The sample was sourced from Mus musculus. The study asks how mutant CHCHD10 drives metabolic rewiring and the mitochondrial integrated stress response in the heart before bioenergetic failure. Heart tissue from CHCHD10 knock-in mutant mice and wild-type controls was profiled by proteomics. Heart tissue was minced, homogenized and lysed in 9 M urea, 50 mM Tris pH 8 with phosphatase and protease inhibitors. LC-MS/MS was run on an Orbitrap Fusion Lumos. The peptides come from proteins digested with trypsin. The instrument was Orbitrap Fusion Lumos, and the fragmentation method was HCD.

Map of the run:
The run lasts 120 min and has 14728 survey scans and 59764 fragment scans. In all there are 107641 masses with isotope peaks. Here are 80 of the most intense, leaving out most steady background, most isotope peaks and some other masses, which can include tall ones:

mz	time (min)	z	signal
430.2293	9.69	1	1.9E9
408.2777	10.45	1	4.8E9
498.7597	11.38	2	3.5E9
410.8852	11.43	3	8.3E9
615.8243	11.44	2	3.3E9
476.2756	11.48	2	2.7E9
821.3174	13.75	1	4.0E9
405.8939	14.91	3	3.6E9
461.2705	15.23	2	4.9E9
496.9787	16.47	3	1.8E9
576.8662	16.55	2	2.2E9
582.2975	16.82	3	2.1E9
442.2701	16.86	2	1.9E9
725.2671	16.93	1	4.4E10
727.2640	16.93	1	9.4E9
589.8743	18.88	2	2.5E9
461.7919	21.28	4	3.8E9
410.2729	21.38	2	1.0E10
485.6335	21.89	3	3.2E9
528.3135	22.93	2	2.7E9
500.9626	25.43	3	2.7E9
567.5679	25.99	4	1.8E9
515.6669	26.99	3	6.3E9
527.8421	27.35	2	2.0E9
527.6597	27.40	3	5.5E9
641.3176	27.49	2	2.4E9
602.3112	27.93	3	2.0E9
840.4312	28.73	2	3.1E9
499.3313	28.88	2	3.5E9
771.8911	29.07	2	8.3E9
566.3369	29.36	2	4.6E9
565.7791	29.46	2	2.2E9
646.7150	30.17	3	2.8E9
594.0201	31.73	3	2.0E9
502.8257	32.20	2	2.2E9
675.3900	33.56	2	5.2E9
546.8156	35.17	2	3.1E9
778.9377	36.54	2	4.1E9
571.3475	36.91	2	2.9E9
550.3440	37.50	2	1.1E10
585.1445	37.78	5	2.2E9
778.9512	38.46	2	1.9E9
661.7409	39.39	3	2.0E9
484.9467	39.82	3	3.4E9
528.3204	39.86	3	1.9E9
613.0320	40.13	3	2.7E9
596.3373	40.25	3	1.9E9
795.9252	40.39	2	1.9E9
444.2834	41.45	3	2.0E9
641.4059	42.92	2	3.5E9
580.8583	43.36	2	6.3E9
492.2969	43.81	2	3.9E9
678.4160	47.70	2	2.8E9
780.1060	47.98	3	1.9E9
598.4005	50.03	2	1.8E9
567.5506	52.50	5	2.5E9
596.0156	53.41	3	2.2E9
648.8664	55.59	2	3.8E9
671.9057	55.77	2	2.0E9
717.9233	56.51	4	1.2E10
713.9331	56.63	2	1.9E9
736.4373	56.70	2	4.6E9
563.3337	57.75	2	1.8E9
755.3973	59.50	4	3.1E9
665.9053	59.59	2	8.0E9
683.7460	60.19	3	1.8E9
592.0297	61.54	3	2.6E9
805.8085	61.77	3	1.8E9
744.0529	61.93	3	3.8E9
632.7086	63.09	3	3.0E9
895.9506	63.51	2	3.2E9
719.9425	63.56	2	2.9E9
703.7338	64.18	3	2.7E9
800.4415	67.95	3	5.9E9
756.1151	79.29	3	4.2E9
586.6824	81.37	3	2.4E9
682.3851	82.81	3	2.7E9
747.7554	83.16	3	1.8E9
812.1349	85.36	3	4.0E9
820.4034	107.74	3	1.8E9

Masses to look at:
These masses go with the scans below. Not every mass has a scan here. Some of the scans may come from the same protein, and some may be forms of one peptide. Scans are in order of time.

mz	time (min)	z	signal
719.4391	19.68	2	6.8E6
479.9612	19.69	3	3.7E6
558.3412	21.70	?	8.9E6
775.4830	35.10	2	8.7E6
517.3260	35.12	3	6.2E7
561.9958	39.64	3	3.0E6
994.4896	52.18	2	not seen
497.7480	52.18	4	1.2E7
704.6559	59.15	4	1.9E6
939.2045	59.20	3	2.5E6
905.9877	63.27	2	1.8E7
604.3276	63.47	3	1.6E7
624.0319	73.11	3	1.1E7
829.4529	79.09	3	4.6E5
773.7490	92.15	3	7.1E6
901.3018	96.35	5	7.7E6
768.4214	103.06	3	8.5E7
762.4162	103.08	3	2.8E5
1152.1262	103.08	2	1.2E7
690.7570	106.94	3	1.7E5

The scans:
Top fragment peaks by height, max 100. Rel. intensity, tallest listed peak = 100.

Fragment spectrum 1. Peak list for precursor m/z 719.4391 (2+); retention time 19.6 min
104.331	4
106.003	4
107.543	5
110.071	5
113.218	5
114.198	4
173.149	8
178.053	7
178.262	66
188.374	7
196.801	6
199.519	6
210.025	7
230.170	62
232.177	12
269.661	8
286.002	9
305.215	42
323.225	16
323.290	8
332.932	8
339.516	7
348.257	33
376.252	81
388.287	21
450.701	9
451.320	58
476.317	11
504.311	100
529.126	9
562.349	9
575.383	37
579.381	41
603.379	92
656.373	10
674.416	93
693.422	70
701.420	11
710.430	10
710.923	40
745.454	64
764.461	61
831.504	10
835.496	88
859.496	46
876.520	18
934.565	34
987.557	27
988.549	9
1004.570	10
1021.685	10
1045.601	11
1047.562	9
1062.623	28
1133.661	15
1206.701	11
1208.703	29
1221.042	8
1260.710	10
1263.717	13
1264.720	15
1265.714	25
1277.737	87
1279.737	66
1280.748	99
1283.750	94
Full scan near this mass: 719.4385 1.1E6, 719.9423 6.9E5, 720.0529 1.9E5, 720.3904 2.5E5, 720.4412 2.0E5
First choice: [TMTpro]-AQVAANQK[TMTpro] [99%]
From: 5-oxoprolinase (Oplah, Q8K010)
Explained peaks: {"305.215": "cleaved tag", "348.257": "a1", "376.252": "b1", "451.320": "y1", "476.317": "a2", "504.311": "b2", "562.349": "y2-17", "575.383": "a3", "579.381": "y2", "603.379": "b3", "674.416": "b4", "693.422": "y3", "710.430": "p-18^2+", "710.923": "p-17^2+", "745.454": "b5", "764.461": "y4", "831.504": "a6", "835.496": "y5", "859.496": "b6", "934.565": "y6", "987.557": "b7", "1045.601": "y7-17", "1062.623": "y7"}

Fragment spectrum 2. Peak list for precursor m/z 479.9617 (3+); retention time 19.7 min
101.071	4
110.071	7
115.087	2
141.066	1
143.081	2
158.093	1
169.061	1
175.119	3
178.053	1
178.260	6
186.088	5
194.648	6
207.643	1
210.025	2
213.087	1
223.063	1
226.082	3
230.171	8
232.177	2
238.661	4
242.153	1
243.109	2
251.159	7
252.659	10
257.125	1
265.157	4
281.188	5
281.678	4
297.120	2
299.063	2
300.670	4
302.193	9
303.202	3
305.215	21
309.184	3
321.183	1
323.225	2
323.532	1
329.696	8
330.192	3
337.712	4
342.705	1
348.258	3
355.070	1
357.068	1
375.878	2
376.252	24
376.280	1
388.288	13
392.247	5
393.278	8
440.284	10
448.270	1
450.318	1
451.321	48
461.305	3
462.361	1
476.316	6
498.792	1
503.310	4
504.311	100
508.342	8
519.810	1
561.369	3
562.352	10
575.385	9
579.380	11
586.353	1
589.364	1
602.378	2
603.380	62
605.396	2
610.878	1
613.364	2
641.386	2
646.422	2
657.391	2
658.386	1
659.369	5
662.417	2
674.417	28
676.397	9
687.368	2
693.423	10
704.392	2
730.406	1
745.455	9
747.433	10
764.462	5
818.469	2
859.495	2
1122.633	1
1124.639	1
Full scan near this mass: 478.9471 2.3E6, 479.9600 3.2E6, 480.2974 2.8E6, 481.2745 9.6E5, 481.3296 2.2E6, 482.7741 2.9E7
The same neutral mass as scan 1, in a different charge state and at about the same time. Shared peaks include scan 1's b3, b4, b5, b6, y1, y2, y3 and y4.
First choice: [TMTpro]-AQVAANQK[TMTpro] [99%]
From: 5-oxoprolinase (Oplah, Q8K010)
Explained peaks: {"101.071": "imm Q", "115.087": "AA-28 internal", "143.081": "AA internal", "158.093": "AN-28 internal", "186.088": "AN internal", "243.109": "NQ internal", "257.125": "AAN internal", "281.678": "y2-17^2+", "305.215": "cleaved tag", "348.258": "a1", "376.252": "b1", "451.321": "y1", "476.316": "a2", "504.311": "b2", "561.369": "y2-18", "562.352": "y2-17", "575.385": "a3", "579.380": "y2", "586.353": "b3-17", "603.380": "b3", "646.422": "a4", "657.391": "b4-17", "674.417": "b4", "676.397": "y3-17", "693.423": "y3", "745.455": "b5", "747.433": "y4-17", "764.462": "y4", "818.469": "y5-17", "859.495": "b6"}

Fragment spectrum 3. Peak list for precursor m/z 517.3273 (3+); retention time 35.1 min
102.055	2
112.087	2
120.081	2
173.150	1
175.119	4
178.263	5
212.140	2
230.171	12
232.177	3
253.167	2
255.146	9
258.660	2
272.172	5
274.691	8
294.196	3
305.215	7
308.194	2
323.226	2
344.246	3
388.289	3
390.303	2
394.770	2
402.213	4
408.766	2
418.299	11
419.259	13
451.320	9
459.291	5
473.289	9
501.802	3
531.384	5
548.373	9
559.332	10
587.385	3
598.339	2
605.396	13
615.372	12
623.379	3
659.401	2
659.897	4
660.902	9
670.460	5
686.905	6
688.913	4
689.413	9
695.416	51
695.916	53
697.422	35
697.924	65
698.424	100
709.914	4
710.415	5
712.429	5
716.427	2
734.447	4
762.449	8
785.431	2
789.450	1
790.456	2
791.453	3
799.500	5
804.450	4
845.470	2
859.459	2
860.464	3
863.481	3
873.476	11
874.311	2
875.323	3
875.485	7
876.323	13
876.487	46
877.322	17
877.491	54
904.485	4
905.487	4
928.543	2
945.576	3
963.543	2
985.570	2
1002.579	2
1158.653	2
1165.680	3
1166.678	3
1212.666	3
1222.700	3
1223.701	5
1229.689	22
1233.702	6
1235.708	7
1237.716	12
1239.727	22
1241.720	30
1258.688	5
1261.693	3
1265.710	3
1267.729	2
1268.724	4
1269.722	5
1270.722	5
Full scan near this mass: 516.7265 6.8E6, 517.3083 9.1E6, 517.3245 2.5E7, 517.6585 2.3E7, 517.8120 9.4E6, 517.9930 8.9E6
First choice: [TMTpro]-ILREEGPK[TMTpro] [90%]
From: Electrogenic aspartate/glutamate antiporter SLC25A13, mitochondrial (Slc25a13, Q9QXX4)
Explained peaks: {"102.055": "imm E", "112.087": "imm R-17", "274.691": "y2^2+", "305.215": "cleaved tag", "344.246": "b3^2+", "390.303": "a1", "408.766": "b4^2+", "418.299": "b1", "451.320": "y1", "473.289": "b5^2+", "501.802": "b6^2+", "531.384": "b2", "548.373": "y2", "587.385": "y3-18", "605.396": "y3", "670.460": "b3-17", "716.427": "y4-18", "799.500": "b4-17", "845.470": "y5-18", "863.481": "y5", "928.543": "b5-17", "945.576": "b5", "985.570": "b6-17"}

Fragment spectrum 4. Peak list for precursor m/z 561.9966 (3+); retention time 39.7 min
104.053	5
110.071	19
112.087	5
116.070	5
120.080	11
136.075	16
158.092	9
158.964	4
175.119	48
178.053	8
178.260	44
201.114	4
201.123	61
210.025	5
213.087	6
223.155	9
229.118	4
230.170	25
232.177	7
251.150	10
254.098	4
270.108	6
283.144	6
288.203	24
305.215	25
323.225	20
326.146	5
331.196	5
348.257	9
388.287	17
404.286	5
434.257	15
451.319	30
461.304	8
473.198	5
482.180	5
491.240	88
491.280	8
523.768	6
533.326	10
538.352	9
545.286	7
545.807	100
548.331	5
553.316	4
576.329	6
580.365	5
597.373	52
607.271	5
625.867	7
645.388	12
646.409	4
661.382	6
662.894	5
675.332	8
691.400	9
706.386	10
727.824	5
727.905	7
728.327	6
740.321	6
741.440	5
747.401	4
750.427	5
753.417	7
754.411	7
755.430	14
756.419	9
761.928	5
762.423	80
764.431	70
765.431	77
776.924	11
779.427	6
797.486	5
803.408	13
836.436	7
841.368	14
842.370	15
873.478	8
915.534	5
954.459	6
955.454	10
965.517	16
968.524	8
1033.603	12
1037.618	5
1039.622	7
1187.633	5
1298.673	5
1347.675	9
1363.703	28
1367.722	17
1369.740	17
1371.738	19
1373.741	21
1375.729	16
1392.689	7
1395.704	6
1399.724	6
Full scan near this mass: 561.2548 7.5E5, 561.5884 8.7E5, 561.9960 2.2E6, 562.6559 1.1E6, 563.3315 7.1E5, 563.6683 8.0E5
First choice: [TMTpro]-EVLK[TMTpro]DMGQR [99%]
From: Mitochondrial import inner membrane translocase subunit Tim22 (Timm22, Q9CQ85)
Explained peaks: {"104.053": "imm M", "112.087": "imm R-17", "158.092": "y1-17", "175.119": "y1", "305.215": "cleaved tag", "434.257": "b1", "491.240": "y4", "533.326": "b2", "576.329": "y7^2+", "597.373": "b5^2+", "625.867": "y8^2+", "646.409": "b3", "662.894": "b6^2+", "691.400": "b7^2+", "755.430": "b8^2+"}

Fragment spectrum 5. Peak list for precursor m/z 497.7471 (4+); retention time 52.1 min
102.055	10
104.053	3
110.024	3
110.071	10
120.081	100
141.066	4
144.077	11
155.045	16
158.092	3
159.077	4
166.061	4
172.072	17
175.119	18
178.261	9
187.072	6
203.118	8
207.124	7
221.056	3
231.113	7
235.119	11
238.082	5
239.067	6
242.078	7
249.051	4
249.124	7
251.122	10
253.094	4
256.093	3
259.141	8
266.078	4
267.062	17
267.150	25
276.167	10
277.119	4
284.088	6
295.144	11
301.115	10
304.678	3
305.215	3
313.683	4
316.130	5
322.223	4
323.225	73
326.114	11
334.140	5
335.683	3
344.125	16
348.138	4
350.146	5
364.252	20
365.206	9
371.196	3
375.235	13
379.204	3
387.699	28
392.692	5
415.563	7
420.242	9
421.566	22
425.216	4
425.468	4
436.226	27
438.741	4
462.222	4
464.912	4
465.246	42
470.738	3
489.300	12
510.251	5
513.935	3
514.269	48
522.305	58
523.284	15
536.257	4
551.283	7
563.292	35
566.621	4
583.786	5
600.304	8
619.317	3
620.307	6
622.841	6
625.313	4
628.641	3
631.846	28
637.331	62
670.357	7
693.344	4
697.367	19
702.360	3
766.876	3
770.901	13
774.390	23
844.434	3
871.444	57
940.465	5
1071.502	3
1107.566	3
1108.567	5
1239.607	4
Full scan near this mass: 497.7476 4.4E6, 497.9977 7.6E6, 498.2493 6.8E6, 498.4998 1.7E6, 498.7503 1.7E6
First choice: [TMTpro]-NGEFFMSPHDFVTR [99%]
From: Electrogenic aspartate/glutamate antiporter SLC25A13, mitochondrial (Slc25a13, Q9QXX4)
Explained peaks: {"102.055": "imm E", "104.053": "imm M", "110.071": "imm H", "120.081": "imm F", "158.092": "y1-17", "175.119": "y1", "259.141": "y2-17", "276.167": "y2", "305.215": "cleaved tag", "316.130": "GEF-18 internal", "334.140": "GEF internal", "350.146": "PHD internal", "375.235": "y3", "387.699": "y6^2+", "436.226": "y7^2+", "470.738": "y8-18^2+", "522.305": "y4", "536.257": "y9-18^2+", "619.317": "y5-18", "620.307": "y5-17", "637.331": "y5", "774.390": "y6", "871.444": "y7", "940.465": "y8-18", "1071.502": "y9-18"}

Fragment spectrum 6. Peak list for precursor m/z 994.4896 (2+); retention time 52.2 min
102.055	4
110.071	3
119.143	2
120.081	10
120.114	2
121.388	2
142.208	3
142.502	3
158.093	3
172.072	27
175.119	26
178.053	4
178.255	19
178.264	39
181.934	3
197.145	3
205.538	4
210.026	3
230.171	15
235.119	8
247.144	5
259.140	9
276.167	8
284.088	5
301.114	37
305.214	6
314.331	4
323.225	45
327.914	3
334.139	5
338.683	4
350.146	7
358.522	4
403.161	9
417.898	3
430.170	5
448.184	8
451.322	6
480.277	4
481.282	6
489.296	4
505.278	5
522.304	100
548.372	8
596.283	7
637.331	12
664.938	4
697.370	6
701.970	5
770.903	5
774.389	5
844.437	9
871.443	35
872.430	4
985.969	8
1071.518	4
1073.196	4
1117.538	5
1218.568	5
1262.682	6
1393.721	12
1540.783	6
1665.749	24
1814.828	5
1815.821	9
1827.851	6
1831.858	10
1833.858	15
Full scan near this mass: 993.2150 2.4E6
The same neutral mass as scan 5, in a different charge state and at about the same time. The peaks in common include scan 5's y1, y2, y4, y5, y6 and y7.
First choice: [TMTpro]-NGEFFMSPHDFVTR [90%]
From: Electrogenic aspartate/glutamate antiporter SLC25A13, mitochondrial (Slc25a13, Q9QXX4)
Explained peaks: {"102.055": "imm E", "110.071": "imm H", "120.081": "imm F", "158.093": "y1-17", "175.119": "y1", "259.140": "y2-17", "276.167": "y2", "305.214": "cleaved tag", "334.139": "GEF internal", "350.146": "PHD internal", "505.278": "y4-17", "522.304": "y4", "596.283": "PHDFV internal", "637.331": "y5", "774.389": "y6", "871.443": "y7", "985.969": "p-17^2+", "1117.538": "b7", "1218.568": "y10-18"}

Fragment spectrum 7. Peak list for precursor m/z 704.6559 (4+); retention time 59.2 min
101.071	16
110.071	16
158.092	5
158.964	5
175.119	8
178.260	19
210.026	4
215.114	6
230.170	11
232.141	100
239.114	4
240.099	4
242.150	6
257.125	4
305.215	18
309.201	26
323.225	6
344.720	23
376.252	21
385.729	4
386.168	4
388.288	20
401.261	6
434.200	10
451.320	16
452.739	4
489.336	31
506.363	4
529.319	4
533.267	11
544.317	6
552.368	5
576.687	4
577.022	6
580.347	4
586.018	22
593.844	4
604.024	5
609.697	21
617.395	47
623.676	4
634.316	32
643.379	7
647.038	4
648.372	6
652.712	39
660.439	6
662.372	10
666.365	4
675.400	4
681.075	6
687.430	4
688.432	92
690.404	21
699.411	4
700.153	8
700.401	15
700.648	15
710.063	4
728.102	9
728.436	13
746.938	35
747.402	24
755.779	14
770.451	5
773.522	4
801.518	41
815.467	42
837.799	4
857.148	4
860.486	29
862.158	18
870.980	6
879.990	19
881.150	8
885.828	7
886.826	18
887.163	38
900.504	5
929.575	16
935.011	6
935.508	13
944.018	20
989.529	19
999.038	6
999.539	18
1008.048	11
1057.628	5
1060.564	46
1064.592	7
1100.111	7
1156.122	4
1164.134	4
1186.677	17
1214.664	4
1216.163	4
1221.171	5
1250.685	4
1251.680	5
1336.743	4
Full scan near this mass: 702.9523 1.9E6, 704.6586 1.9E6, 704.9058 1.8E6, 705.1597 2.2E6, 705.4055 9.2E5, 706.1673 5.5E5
First choice: [TMTpro]-ALQALQQEHK[TMTpro]AEIITVSDGR [99%]
From: Vacuolar protein-sorting-associated protein 25 (Vps25, Q9CQ80)
Explained peaks: {"101.071": "imm Q", "110.071": "imm H", "158.092": "y1-17", "175.119": "y1", "215.114": "y2-17", "232.141": "y2", "242.150": "LQ internal", "257.125": "QQ internal", "305.215": "cleaved tag", "376.252": "b1", "386.168": "QQE internal", "434.200": "y4", "489.336": "b2", "533.267": "y5", "586.018": "b10^3+", "609.697": "b11^3+", "617.395": "b3", "634.316": "y6", "652.712": "b12^3+", "660.439": "a4", "662.372": "b9^2+", "688.432": "b4", "690.404": "b13^3+", "699.411": "EHK[TMTpro] internal", "700.153": "p-18^4+", "700.401": "p-17^4+", "700.648": "p-17^4+ isotope", "710.063": "y16^3+", "728.102": "b14^3+", "728.436": "b14^3+ isotope", "746.938": "y11^2+", "747.402": "y7", "770.451": "EHK[TMTpro]A internal", "773.522": "a5", "801.518": "b5", "815.467": "y12^2+", "860.486": "y8", "862.158": "b18^3+", "870.980": "y13-18^2+", "879.990": "y13^2+", "929.575": "b6", "935.011": "y14-18^2+", "935.508": "y14-17^2+", "944.018": "y14^2+", "989.529": "y9", "999.038": "y15-18^2+", "999.539": "y15-17^2+", "1008.048": "y15^2+", "1057.628": "b7", "1060.564": "y10", "1064.592": "y16^2+", "1100.111": "y17^2+", "1164.134": "y18^2+", "1186.677": "b8"}

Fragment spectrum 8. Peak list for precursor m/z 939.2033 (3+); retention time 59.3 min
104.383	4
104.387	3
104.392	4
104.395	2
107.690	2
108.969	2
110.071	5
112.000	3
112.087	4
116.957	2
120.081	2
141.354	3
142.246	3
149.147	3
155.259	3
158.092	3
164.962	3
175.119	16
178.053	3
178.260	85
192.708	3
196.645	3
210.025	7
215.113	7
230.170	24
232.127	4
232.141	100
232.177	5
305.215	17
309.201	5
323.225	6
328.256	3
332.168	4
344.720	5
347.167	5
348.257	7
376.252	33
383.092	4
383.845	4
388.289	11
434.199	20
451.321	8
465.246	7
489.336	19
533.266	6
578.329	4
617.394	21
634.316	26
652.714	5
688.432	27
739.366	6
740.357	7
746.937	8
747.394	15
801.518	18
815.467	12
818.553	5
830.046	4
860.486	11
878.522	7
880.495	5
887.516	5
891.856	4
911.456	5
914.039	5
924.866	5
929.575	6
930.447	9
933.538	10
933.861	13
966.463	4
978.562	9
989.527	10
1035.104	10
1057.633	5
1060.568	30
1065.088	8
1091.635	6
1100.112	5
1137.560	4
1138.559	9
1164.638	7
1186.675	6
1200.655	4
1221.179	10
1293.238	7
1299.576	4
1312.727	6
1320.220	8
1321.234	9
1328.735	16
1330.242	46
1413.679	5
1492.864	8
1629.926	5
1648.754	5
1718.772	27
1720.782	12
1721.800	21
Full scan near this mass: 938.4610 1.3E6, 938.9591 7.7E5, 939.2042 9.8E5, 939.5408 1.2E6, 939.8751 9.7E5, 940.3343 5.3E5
The same neutral mass as scan 7, at another charge and at about the same time. Recurring here: that scan's y6, y7, y8, y9, y10, y11^2+, y12^2+ and y17^2+.
First choice: [TMTpro]-ALQALQQEHK[TMTpro]AEIITVSDGR [99%]
From: Vacuolar protein-sorting-associated protein 25 (Vps25, Q9CQ80)
Explained peaks: {"110.071": "imm H", "112.087": "imm R-17", "158.092": "y1-17", "175.119": "y1", "215.113": "y2-17", "232.141": "y2", "305.215": "cleaved tag", "347.167": "y3", "348.257": "a1", "376.252": "b1", "434.199": "y4", "489.336": "b2", "533.266": "y5", "617.394": "b3", "634.316": "y6", "688.432": "b4", "746.937": "y11^2+", "747.394": "y7", "801.518": "b5", "815.467": "y12^2+", "860.486": "y8", "878.522": "b10^2+", "914.039": "b11^2+", "929.575": "b6", "978.562": "b12^2+", "989.527": "y9", "1035.104": "b13^2+", "1057.633": "b7", "1060.568": "y10", "1100.112": "y17^2+", "1186.675": "b8", "1312.727": "b19-17^2+", "1321.234": "b19^2+", "1492.864": "y11", "1629.926": "y12"}

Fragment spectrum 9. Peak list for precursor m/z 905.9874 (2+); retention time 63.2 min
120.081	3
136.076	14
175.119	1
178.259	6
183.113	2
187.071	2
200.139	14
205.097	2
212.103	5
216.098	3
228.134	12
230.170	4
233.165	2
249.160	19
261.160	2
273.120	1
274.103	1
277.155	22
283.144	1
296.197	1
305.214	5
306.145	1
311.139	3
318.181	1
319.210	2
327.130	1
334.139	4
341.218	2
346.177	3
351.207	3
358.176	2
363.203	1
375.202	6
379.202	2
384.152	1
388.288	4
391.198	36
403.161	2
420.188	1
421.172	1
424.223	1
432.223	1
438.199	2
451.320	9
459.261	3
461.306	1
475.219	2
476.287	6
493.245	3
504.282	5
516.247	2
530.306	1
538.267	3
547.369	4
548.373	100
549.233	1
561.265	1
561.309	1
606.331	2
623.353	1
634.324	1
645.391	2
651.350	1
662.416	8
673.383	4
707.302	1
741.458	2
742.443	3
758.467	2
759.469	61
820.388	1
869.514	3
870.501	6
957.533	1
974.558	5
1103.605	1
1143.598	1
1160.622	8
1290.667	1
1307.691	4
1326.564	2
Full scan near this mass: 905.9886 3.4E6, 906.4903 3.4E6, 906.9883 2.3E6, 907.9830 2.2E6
First choice: YLNIFGESQPNPK[TMTpro] [99%]
From: Electrogenic aspartate/glutamate antiporter SLC25A13, mitochondrial (Slc25a13, Q9QXX4)
Explained peaks: {"120.081": "imm F", "136.076": "imm Y", "187.071": "GE internal", "200.139": "LN-28 internal", "205.097": "FG internal", "212.103": "PN internal", "216.098": "SQ internal", "228.134": "LN internal", "233.165": "IF-28 internal", "249.160": "a2", "261.160": "IF internal", "274.103": "GES internal", "277.155": "b2", "305.214": "cleaved tag", "318.181": "IFG internal", "334.139": "FGE internal", "341.218": "LNI internal", "363.203": "a3", "375.202": "NIF internal", "391.198": "b3", "421.172": "FGES internal", "432.223": "NIFG internal", "451.320": "y1", "476.287": "a4", "504.282": "b4", "548.373": "y2", "623.353": "a5", "634.324": "b5-17", "645.391": "y3-17", "651.350": "b5", "662.416": "y3", "741.458": "y4-18", "742.443": "y4-17", "759.469": "y4", "820.388": "b7-17", "870.501": "y5-17", "957.533": "y6-17", "974.558": "y6", "1103.605": "y7", "1143.598": "y8-17", "1160.622": "y8", "1290.667": "y9-17", "1307.691": "y9"}

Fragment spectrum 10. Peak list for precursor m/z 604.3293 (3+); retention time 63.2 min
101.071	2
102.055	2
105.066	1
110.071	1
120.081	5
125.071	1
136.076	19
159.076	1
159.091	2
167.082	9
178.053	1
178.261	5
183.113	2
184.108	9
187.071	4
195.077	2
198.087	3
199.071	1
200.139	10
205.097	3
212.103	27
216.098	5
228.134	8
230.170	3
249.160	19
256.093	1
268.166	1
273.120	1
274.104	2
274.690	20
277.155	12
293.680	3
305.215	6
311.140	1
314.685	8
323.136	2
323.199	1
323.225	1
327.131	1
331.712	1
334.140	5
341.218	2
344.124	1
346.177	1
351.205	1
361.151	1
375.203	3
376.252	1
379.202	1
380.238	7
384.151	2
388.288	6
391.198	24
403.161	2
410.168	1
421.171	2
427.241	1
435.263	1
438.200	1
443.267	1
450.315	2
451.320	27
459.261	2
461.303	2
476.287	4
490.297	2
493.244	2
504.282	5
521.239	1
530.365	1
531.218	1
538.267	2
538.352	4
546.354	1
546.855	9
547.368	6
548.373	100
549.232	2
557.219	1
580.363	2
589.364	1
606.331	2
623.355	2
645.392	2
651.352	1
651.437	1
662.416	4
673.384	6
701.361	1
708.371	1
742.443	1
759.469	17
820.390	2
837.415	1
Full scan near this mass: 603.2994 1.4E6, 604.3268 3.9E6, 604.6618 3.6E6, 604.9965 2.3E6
Same neutral mass as scan 9, in a different charge state and at about the same time. Recurring here: scan 9's b2, b3, b4, b5, y1, y2, y3 and y4.
First choice: YLNIFGESQPNPK[TMTpro] [99%]
From: Electrogenic aspartate/glutamate antiporter SLC25A13, mitochondrial (Slc25a13, Q9QXX4)
Explained peaks: {"101.071": "imm Q", "102.055": "imm E", "120.081": "imm F", "136.076": "imm Y", "159.076": "GE-28 internal", "184.108": "PN-28 internal", "187.071": "GE internal", "198.087": "SQ-18 internal", "200.139": "LN-28 internal", "205.097": "FG internal", "212.103": "PN internal", "216.098": "SQ internal", "228.134": "LN internal", "249.160": "a2", "256.093": "GES-18 internal", "274.104": "GES internal", "274.690": "y2^2+", "277.155": "b2", "305.215": "cleaved tag", "323.199": "y3-17^2+", "331.712": "y3^2+", "334.140": "FGE internal", "341.218": "LNI internal", "375.203": "NIF internal", "380.238": "y4^2+", "391.198": "b3", "421.171": "FGES internal", "451.320": "y1", "476.287": "a4", "504.282": "b4", "530.365": "y2-18", "548.373": "y2", "623.355": "a5", "645.392": "y3-17", "651.352": "b5", "662.416": "y3", "708.371": "b6", "742.443": "y4-17", "759.469": "y4", "820.390": "b7-17", "837.415": "b7"}

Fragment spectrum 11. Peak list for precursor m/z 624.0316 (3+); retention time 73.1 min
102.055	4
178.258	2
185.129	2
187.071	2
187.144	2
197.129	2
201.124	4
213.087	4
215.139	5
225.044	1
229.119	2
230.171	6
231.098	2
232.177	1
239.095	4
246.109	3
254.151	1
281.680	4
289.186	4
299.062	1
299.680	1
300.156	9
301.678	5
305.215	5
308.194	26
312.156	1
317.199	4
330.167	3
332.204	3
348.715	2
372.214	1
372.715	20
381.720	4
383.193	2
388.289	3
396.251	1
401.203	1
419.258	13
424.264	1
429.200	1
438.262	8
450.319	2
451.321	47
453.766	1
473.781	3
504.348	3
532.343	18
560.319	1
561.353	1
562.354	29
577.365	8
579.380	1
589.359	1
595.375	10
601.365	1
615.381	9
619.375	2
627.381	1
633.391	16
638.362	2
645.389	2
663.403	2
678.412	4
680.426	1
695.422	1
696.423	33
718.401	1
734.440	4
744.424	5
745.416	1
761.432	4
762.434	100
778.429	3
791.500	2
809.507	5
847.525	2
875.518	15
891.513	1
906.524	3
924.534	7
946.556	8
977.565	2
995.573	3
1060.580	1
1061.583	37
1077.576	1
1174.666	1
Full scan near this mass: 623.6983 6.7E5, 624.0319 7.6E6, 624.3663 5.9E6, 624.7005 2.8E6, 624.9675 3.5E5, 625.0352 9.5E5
First choice: [TMTpro]-VSAAELPFYHK[TMTpro] [65%]
From: Interferon-gamma-inducible GTPase Ifggb10 protein (Ifggb10, J7PCI3), if the peptide is right
Explained peaks: {"102.055": "imm E", "305.215": "cleaved tag", "451.321": "y1", "562.354": "b3", "615.381": "b4-18", "633.391": "b4", "734.440": "a5", "744.424": "b5-18", "762.434": "b5", "847.525": "a6", "875.518": "b6", "995.573": "y5"}

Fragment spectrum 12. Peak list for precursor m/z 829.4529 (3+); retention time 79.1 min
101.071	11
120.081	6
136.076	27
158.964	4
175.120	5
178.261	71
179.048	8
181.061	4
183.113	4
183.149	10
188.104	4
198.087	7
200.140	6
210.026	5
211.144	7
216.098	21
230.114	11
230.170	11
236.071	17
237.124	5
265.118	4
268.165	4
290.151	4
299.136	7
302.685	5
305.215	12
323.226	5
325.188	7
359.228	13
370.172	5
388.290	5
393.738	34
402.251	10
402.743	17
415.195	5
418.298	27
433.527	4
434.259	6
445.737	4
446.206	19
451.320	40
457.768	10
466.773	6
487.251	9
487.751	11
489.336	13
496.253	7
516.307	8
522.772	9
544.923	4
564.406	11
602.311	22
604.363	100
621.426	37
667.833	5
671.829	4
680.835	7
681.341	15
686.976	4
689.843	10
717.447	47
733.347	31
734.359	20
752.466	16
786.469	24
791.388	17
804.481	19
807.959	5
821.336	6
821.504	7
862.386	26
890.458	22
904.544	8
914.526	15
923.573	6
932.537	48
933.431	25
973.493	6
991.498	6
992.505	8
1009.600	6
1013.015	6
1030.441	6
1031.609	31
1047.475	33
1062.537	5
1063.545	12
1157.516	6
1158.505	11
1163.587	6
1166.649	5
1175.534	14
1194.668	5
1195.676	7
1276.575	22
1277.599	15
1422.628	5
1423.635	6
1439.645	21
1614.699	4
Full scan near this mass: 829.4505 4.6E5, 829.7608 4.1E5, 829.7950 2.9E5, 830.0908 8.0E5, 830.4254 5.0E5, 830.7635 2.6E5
First choice: [TMTpro]-EGGADGVTATNTVSGLMGLK[TMTpro] [90%]
From: Dihydropyrimidine dehydrogenase [NADP(+)] (Dpyd, Q8CHR6)
Explained peaks: {"305.215": "cleaved tag", "434.259": "b1", "451.320": "y1", "564.406": "y2", "621.426": "y3", "734.359": "b5", "752.466": "y4", "791.388": "b6", "890.458": "b7", "973.493": "b8-18", "991.498": "b8", "992.505": "b8 isotope", "1009.600": "y7", "1062.537": "b9", "1163.587": "b10"}

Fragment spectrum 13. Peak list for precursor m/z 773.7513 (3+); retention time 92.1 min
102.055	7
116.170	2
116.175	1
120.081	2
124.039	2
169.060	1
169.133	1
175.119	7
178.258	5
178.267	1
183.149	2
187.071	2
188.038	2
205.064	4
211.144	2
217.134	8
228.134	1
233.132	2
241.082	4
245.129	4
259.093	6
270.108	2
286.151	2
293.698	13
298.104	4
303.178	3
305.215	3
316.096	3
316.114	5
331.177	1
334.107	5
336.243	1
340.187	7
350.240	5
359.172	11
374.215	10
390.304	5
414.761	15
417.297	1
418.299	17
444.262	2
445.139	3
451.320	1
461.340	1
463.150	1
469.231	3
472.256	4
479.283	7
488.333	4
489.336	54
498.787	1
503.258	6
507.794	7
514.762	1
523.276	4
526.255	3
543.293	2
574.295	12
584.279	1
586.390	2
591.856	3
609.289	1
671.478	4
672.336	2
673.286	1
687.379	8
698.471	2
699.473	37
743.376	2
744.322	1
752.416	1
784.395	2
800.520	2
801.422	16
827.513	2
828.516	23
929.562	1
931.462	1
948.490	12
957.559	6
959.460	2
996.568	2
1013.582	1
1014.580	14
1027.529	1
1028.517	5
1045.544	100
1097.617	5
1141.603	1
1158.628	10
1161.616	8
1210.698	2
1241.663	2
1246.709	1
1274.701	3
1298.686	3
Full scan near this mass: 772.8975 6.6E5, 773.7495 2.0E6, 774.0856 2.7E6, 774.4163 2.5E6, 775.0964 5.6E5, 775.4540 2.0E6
First choice: [TMTpro]-IAPLEEGM[Oxidation]LPFNLAEAQR [99%]
From: Electrogenic aspartate/glutamate antiporter SLC25A13, mitochondrial (Slc25a13, Q9QXX4)
Explained peaks: {"102.055": "imm E", "120.081": "imm F", "169.060": "EG-18 internal", "175.119": "y1", "183.149": "PL-28 internal", "187.071": "EG internal", "205.064": "GM[Oxidation] internal", "211.144": "PL internal", "217.134": "PF-28 internal", "228.134": "NL internal", "241.082": "EE-18 internal", "245.129": "PF internal", "259.093": "EE internal", "286.151": "y2-17", "298.104": "EEG-18 internal", "303.178": "y2", "305.215": "cleaved tag", "316.096": "EGM[Oxidation]-18 internal", "316.114": "EEG internal", "334.107": "EGM[Oxidation] internal", "340.187": "PLE internal", "359.172": "PFN internal", "374.215": "y3", "390.304": "a1", "418.299": "b1", "461.340": "a2", "463.150": "EEGM[Oxidation] internal", "469.231": "PLEE internal", "472.256": "LPFN internal", "489.336": "b2", "503.258": "y4", "514.762": "y9-17^2+", "523.276": "y9^2+", "526.255": "PLEEG internal", "543.293": "PFNLA internal", "574.295": "y5", "586.390": "b3", "671.478": "a4", "672.336": "PFNLAE internal", "673.286": "PLEEGM[Oxidation] internal", "687.379": "y6", "699.473": "b4", "752.416": "p-64^3+", "784.395": "y7-17", "800.520": "a5", "801.422": "y7", "828.516": "b5", "929.562": "a6", "931.462": "y8-17", "948.490": "y8", "957.559": "b6", "996.568": "b7-18", "1014.580": "b7", "1027.529": "y9-18", "1028.517": "y9-17", "1045.544": "y9", "1097.617": "b8-64", "1141.603": "y10-17", "1158.628": "y10", "1161.616": "b8", "1210.698": "b9-64", "1241.663": "y11-64", "1246.709": "a9", "1274.701": "b9", "1298.686": "y12-64"}

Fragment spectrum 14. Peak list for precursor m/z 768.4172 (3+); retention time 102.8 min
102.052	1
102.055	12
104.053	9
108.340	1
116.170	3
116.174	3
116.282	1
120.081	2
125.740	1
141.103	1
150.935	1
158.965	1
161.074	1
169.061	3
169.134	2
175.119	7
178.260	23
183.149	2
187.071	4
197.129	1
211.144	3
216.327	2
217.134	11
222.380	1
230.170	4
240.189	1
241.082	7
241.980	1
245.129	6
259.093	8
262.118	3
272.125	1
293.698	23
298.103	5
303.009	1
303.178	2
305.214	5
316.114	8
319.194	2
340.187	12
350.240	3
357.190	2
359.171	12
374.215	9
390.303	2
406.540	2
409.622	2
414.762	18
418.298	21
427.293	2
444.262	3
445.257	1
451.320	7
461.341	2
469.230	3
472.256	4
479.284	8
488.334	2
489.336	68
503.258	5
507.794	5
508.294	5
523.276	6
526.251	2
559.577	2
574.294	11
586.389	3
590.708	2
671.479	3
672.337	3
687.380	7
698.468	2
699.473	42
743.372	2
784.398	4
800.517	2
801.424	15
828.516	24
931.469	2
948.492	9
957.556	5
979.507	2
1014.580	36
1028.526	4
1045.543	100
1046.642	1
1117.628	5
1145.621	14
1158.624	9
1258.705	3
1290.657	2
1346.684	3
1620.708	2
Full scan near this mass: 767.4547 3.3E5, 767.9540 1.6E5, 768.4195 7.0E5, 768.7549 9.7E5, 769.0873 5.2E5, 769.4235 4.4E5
Compared with scan 13, the neutral mass is about 16.00 Da lighter. The peaks in common include scan 13's y4, y5, y6, y7, y8, y9, y9^2+ and y10. Shifted by that mass: that scan's b8 to 1145.621, b9 to 1258.705.
First choice: [TMTpro]-IAPLEEGMLPFNLAEAQR [99%]
From: Electrogenic aspartate/glutamate antiporter SLC25A13, mitochondrial (Slc25a13, Q9QXX4)
Explained peaks: {"102.055": "imm E", "104.053": "imm M", "120.081": "imm F", "169.061": "EG-18 internal", "175.119": "y1", "183.149": "PL-28 internal", "187.071": "EG internal", "211.144": "PL internal", "217.134": "PF-28 internal", "241.082": "EE-18 internal", "245.129": "PF internal", "259.093": "EE internal", "262.118": "FN internal", "272.125": "AEA internal", "298.103": "EEG-18 internal", "303.178": "y2", "305.214": "cleaved tag", "316.114": "EEG internal", "340.187": "PLE internal", "357.190": "y3-17", "359.171": "PFN internal", "374.215": "y3", "390.303": "a1", "418.298": "b1", "461.341": "a2", "469.230": "PLEE internal", "472.256": "LPFN internal", "489.336": "b2", "503.258": "y4", "523.276": "y9^2+", "526.251": "PLEEG internal", "574.294": "y5", "586.389": "b3", "671.479": "a4", "672.337": "PFNLAE internal", "687.380": "y6", "699.473": "b4", "784.398": "y7-17", "800.517": "a5", "801.424": "y7", "828.516": "b5", "931.469": "y8-17", "948.492": "y8", "957.556": "b6", "1014.580": "b7", "1028.526": "y9-17", "1045.543": "y9", "1117.628": "a8", "1145.621": "b8", "1158.624": "y10", "1258.705": "b9", "1346.684": "y12"}

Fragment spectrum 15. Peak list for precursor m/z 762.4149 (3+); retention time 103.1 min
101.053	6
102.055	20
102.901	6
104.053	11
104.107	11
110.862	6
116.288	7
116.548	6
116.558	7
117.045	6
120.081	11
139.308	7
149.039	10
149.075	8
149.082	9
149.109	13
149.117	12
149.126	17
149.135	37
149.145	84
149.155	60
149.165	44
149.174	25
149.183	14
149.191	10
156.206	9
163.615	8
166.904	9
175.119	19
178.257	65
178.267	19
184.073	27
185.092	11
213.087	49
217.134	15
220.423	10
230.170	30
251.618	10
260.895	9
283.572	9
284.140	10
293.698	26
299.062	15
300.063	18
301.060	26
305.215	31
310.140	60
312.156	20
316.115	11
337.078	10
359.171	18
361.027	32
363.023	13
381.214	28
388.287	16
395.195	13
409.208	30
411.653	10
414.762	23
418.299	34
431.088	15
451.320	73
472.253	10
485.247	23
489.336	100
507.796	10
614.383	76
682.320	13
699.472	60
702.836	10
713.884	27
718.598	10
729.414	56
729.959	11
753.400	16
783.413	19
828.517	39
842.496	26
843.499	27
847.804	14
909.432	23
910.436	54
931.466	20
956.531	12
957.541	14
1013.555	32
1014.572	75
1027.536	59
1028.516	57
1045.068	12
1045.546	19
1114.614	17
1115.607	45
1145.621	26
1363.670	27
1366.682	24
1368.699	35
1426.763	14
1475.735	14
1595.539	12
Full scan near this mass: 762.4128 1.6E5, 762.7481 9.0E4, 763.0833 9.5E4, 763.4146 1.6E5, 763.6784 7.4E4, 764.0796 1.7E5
Relative to scan 14, the neutral mass is about 18.01 Da lighter. Shared peaks include that scan's b1, b2, b4, b5, b7, b8 and y1. Shifted by that mass: scan 14's y4 to 485.247, y7 to 783.413, y9 to 1027.536.
First choice: [TMTpro]-IAPLEEGMLPFNLAE[Dehydrated]AQR [85%]
From: Electrogenic aspartate/glutamate antiporter SLC25A13, mitochondrial (Slc25a13, Q9QXX4)
Explained peaks: {"102.055": "imm E", "104.053": "imm M", "120.081": "imm F", "175.119": "y1", "305.215": "cleaved tag", "316.115": "EEG internal", "359.171": "PFN internal", "418.299": "b1", "472.253": "LPFN internal", "485.247": "y4", "489.336": "b2", "699.472": "b4", "783.413": "y7", "828.517": "b5", "1014.572": "b7", "1027.536": "y9", "1145.621": "b8"}

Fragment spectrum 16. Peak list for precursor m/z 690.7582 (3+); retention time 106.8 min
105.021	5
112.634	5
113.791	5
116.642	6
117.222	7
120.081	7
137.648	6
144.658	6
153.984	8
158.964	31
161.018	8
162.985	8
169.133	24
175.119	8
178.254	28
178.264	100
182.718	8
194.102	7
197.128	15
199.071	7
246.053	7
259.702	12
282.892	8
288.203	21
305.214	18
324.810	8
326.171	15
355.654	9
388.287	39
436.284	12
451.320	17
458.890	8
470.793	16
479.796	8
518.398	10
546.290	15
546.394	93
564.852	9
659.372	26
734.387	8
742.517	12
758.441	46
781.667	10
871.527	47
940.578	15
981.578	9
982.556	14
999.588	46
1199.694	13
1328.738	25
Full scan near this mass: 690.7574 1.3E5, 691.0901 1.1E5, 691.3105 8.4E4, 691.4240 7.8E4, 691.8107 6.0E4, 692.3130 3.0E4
First choice: K[TMTpro]LPVESIQIVLEELR [95%]
From: Vacuolar protein-sorting-associated protein 25 (Vps25, Q9CQ80)
Explained peaks: {"169.133": "PV-28 internal", "175.119": "y1", "197.128": "PV internal", "288.203": "y2", "305.214": "cleaved tag", "326.171": "PVE internal", "436.284": "b5^2+", "470.793": "b6-18^2+", "479.796": "b6^2+", "518.398": "a2", "546.290": "y4", "546.394": "b2", "659.372": "y5", "742.517": "b4", "758.441": "y6", "871.527": "y7", "940.578": "b6-18", "981.578": "y8-18", "982.556": "y8-17", "999.588": "y8", "1199.694": "y10", "1328.738": "y11"}

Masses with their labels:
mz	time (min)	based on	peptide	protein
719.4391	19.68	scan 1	[TMTpro]-AQVAANQK[TMTpro]	Oplah
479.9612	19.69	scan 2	[TMTpro]-AQVAANQK[TMTpro]	Oplah
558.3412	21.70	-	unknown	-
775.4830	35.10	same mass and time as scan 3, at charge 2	[TMTpro]-ILREEGPK[TMTpro]	Slc25a13
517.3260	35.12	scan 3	[TMTpro]-ILREEGPK[TMTpro]	Slc25a13
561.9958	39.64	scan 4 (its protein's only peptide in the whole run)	[TMTpro]-EVLK[TMTpro]DMGQR	Timm22 (rests on one peptide)
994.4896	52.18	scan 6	[TMTpro]-NGEFFMSPHDFVTR	Slc25a13
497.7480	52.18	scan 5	[TMTpro]-NGEFFMSPHDFVTR	Slc25a13
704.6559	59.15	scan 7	[TMTpro]-ALQALQQEHK[TMTpro]AEIITVSDGR	Vps25
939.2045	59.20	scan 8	[TMTpro]-ALQALQQEHK[TMTpro]AEIITVSDGR	Vps25
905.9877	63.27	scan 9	YLNIFGESQPNPK[TMTpro]	Slc25a13
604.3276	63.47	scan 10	YLNIFGESQPNPK[TMTpro]	Slc25a13
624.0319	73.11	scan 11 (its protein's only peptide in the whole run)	[TMTpro]-VSAAELPFYHK[TMTpro] (uncertain)	Ifggb10, if the peptide is right (rests on one peptide)
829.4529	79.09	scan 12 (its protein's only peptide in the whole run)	[TMTpro]-EGGADGVTATNTVSGLMGLK[TMTpro]	Dpyd (rests on one peptide)
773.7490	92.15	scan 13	[TMTpro]-IAPLEEGM[Oxidation]LPFNLAEAQR	Slc25a13
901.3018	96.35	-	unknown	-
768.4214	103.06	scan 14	[TMTpro]-IAPLEEGMLPFNLAEAQR	Slc25a13
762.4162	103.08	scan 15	[TMTpro]-IAPLEEGMLPFNLAE[Dehydrated]AQR	Slc25a13
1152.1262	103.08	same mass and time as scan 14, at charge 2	[TMTpro]-IAPLEEGMLPFNLAEAQR	Slc25a13
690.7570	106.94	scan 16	K[TMTpro]LPVESIQIVLEELR	Vps25

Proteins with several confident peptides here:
- Scans 3, 5, 6, 9, 10, 13, 14 and 15: 4 peptides of Electrogenic aspartate/glutamate antiporter SLC25A13, mitochondrial (Slc25a13, Q9QXX4). These scans cover residues 30-56, 293-310 and 570-577 of its 676 residues.
- Scans 7, 8 and 16: 2 peptides of Vacuolar protein-sorting-associated protein 25 (Vps25, Q9CQ80). These scans cover residues 68-82 and 152-171 of its 176 residues.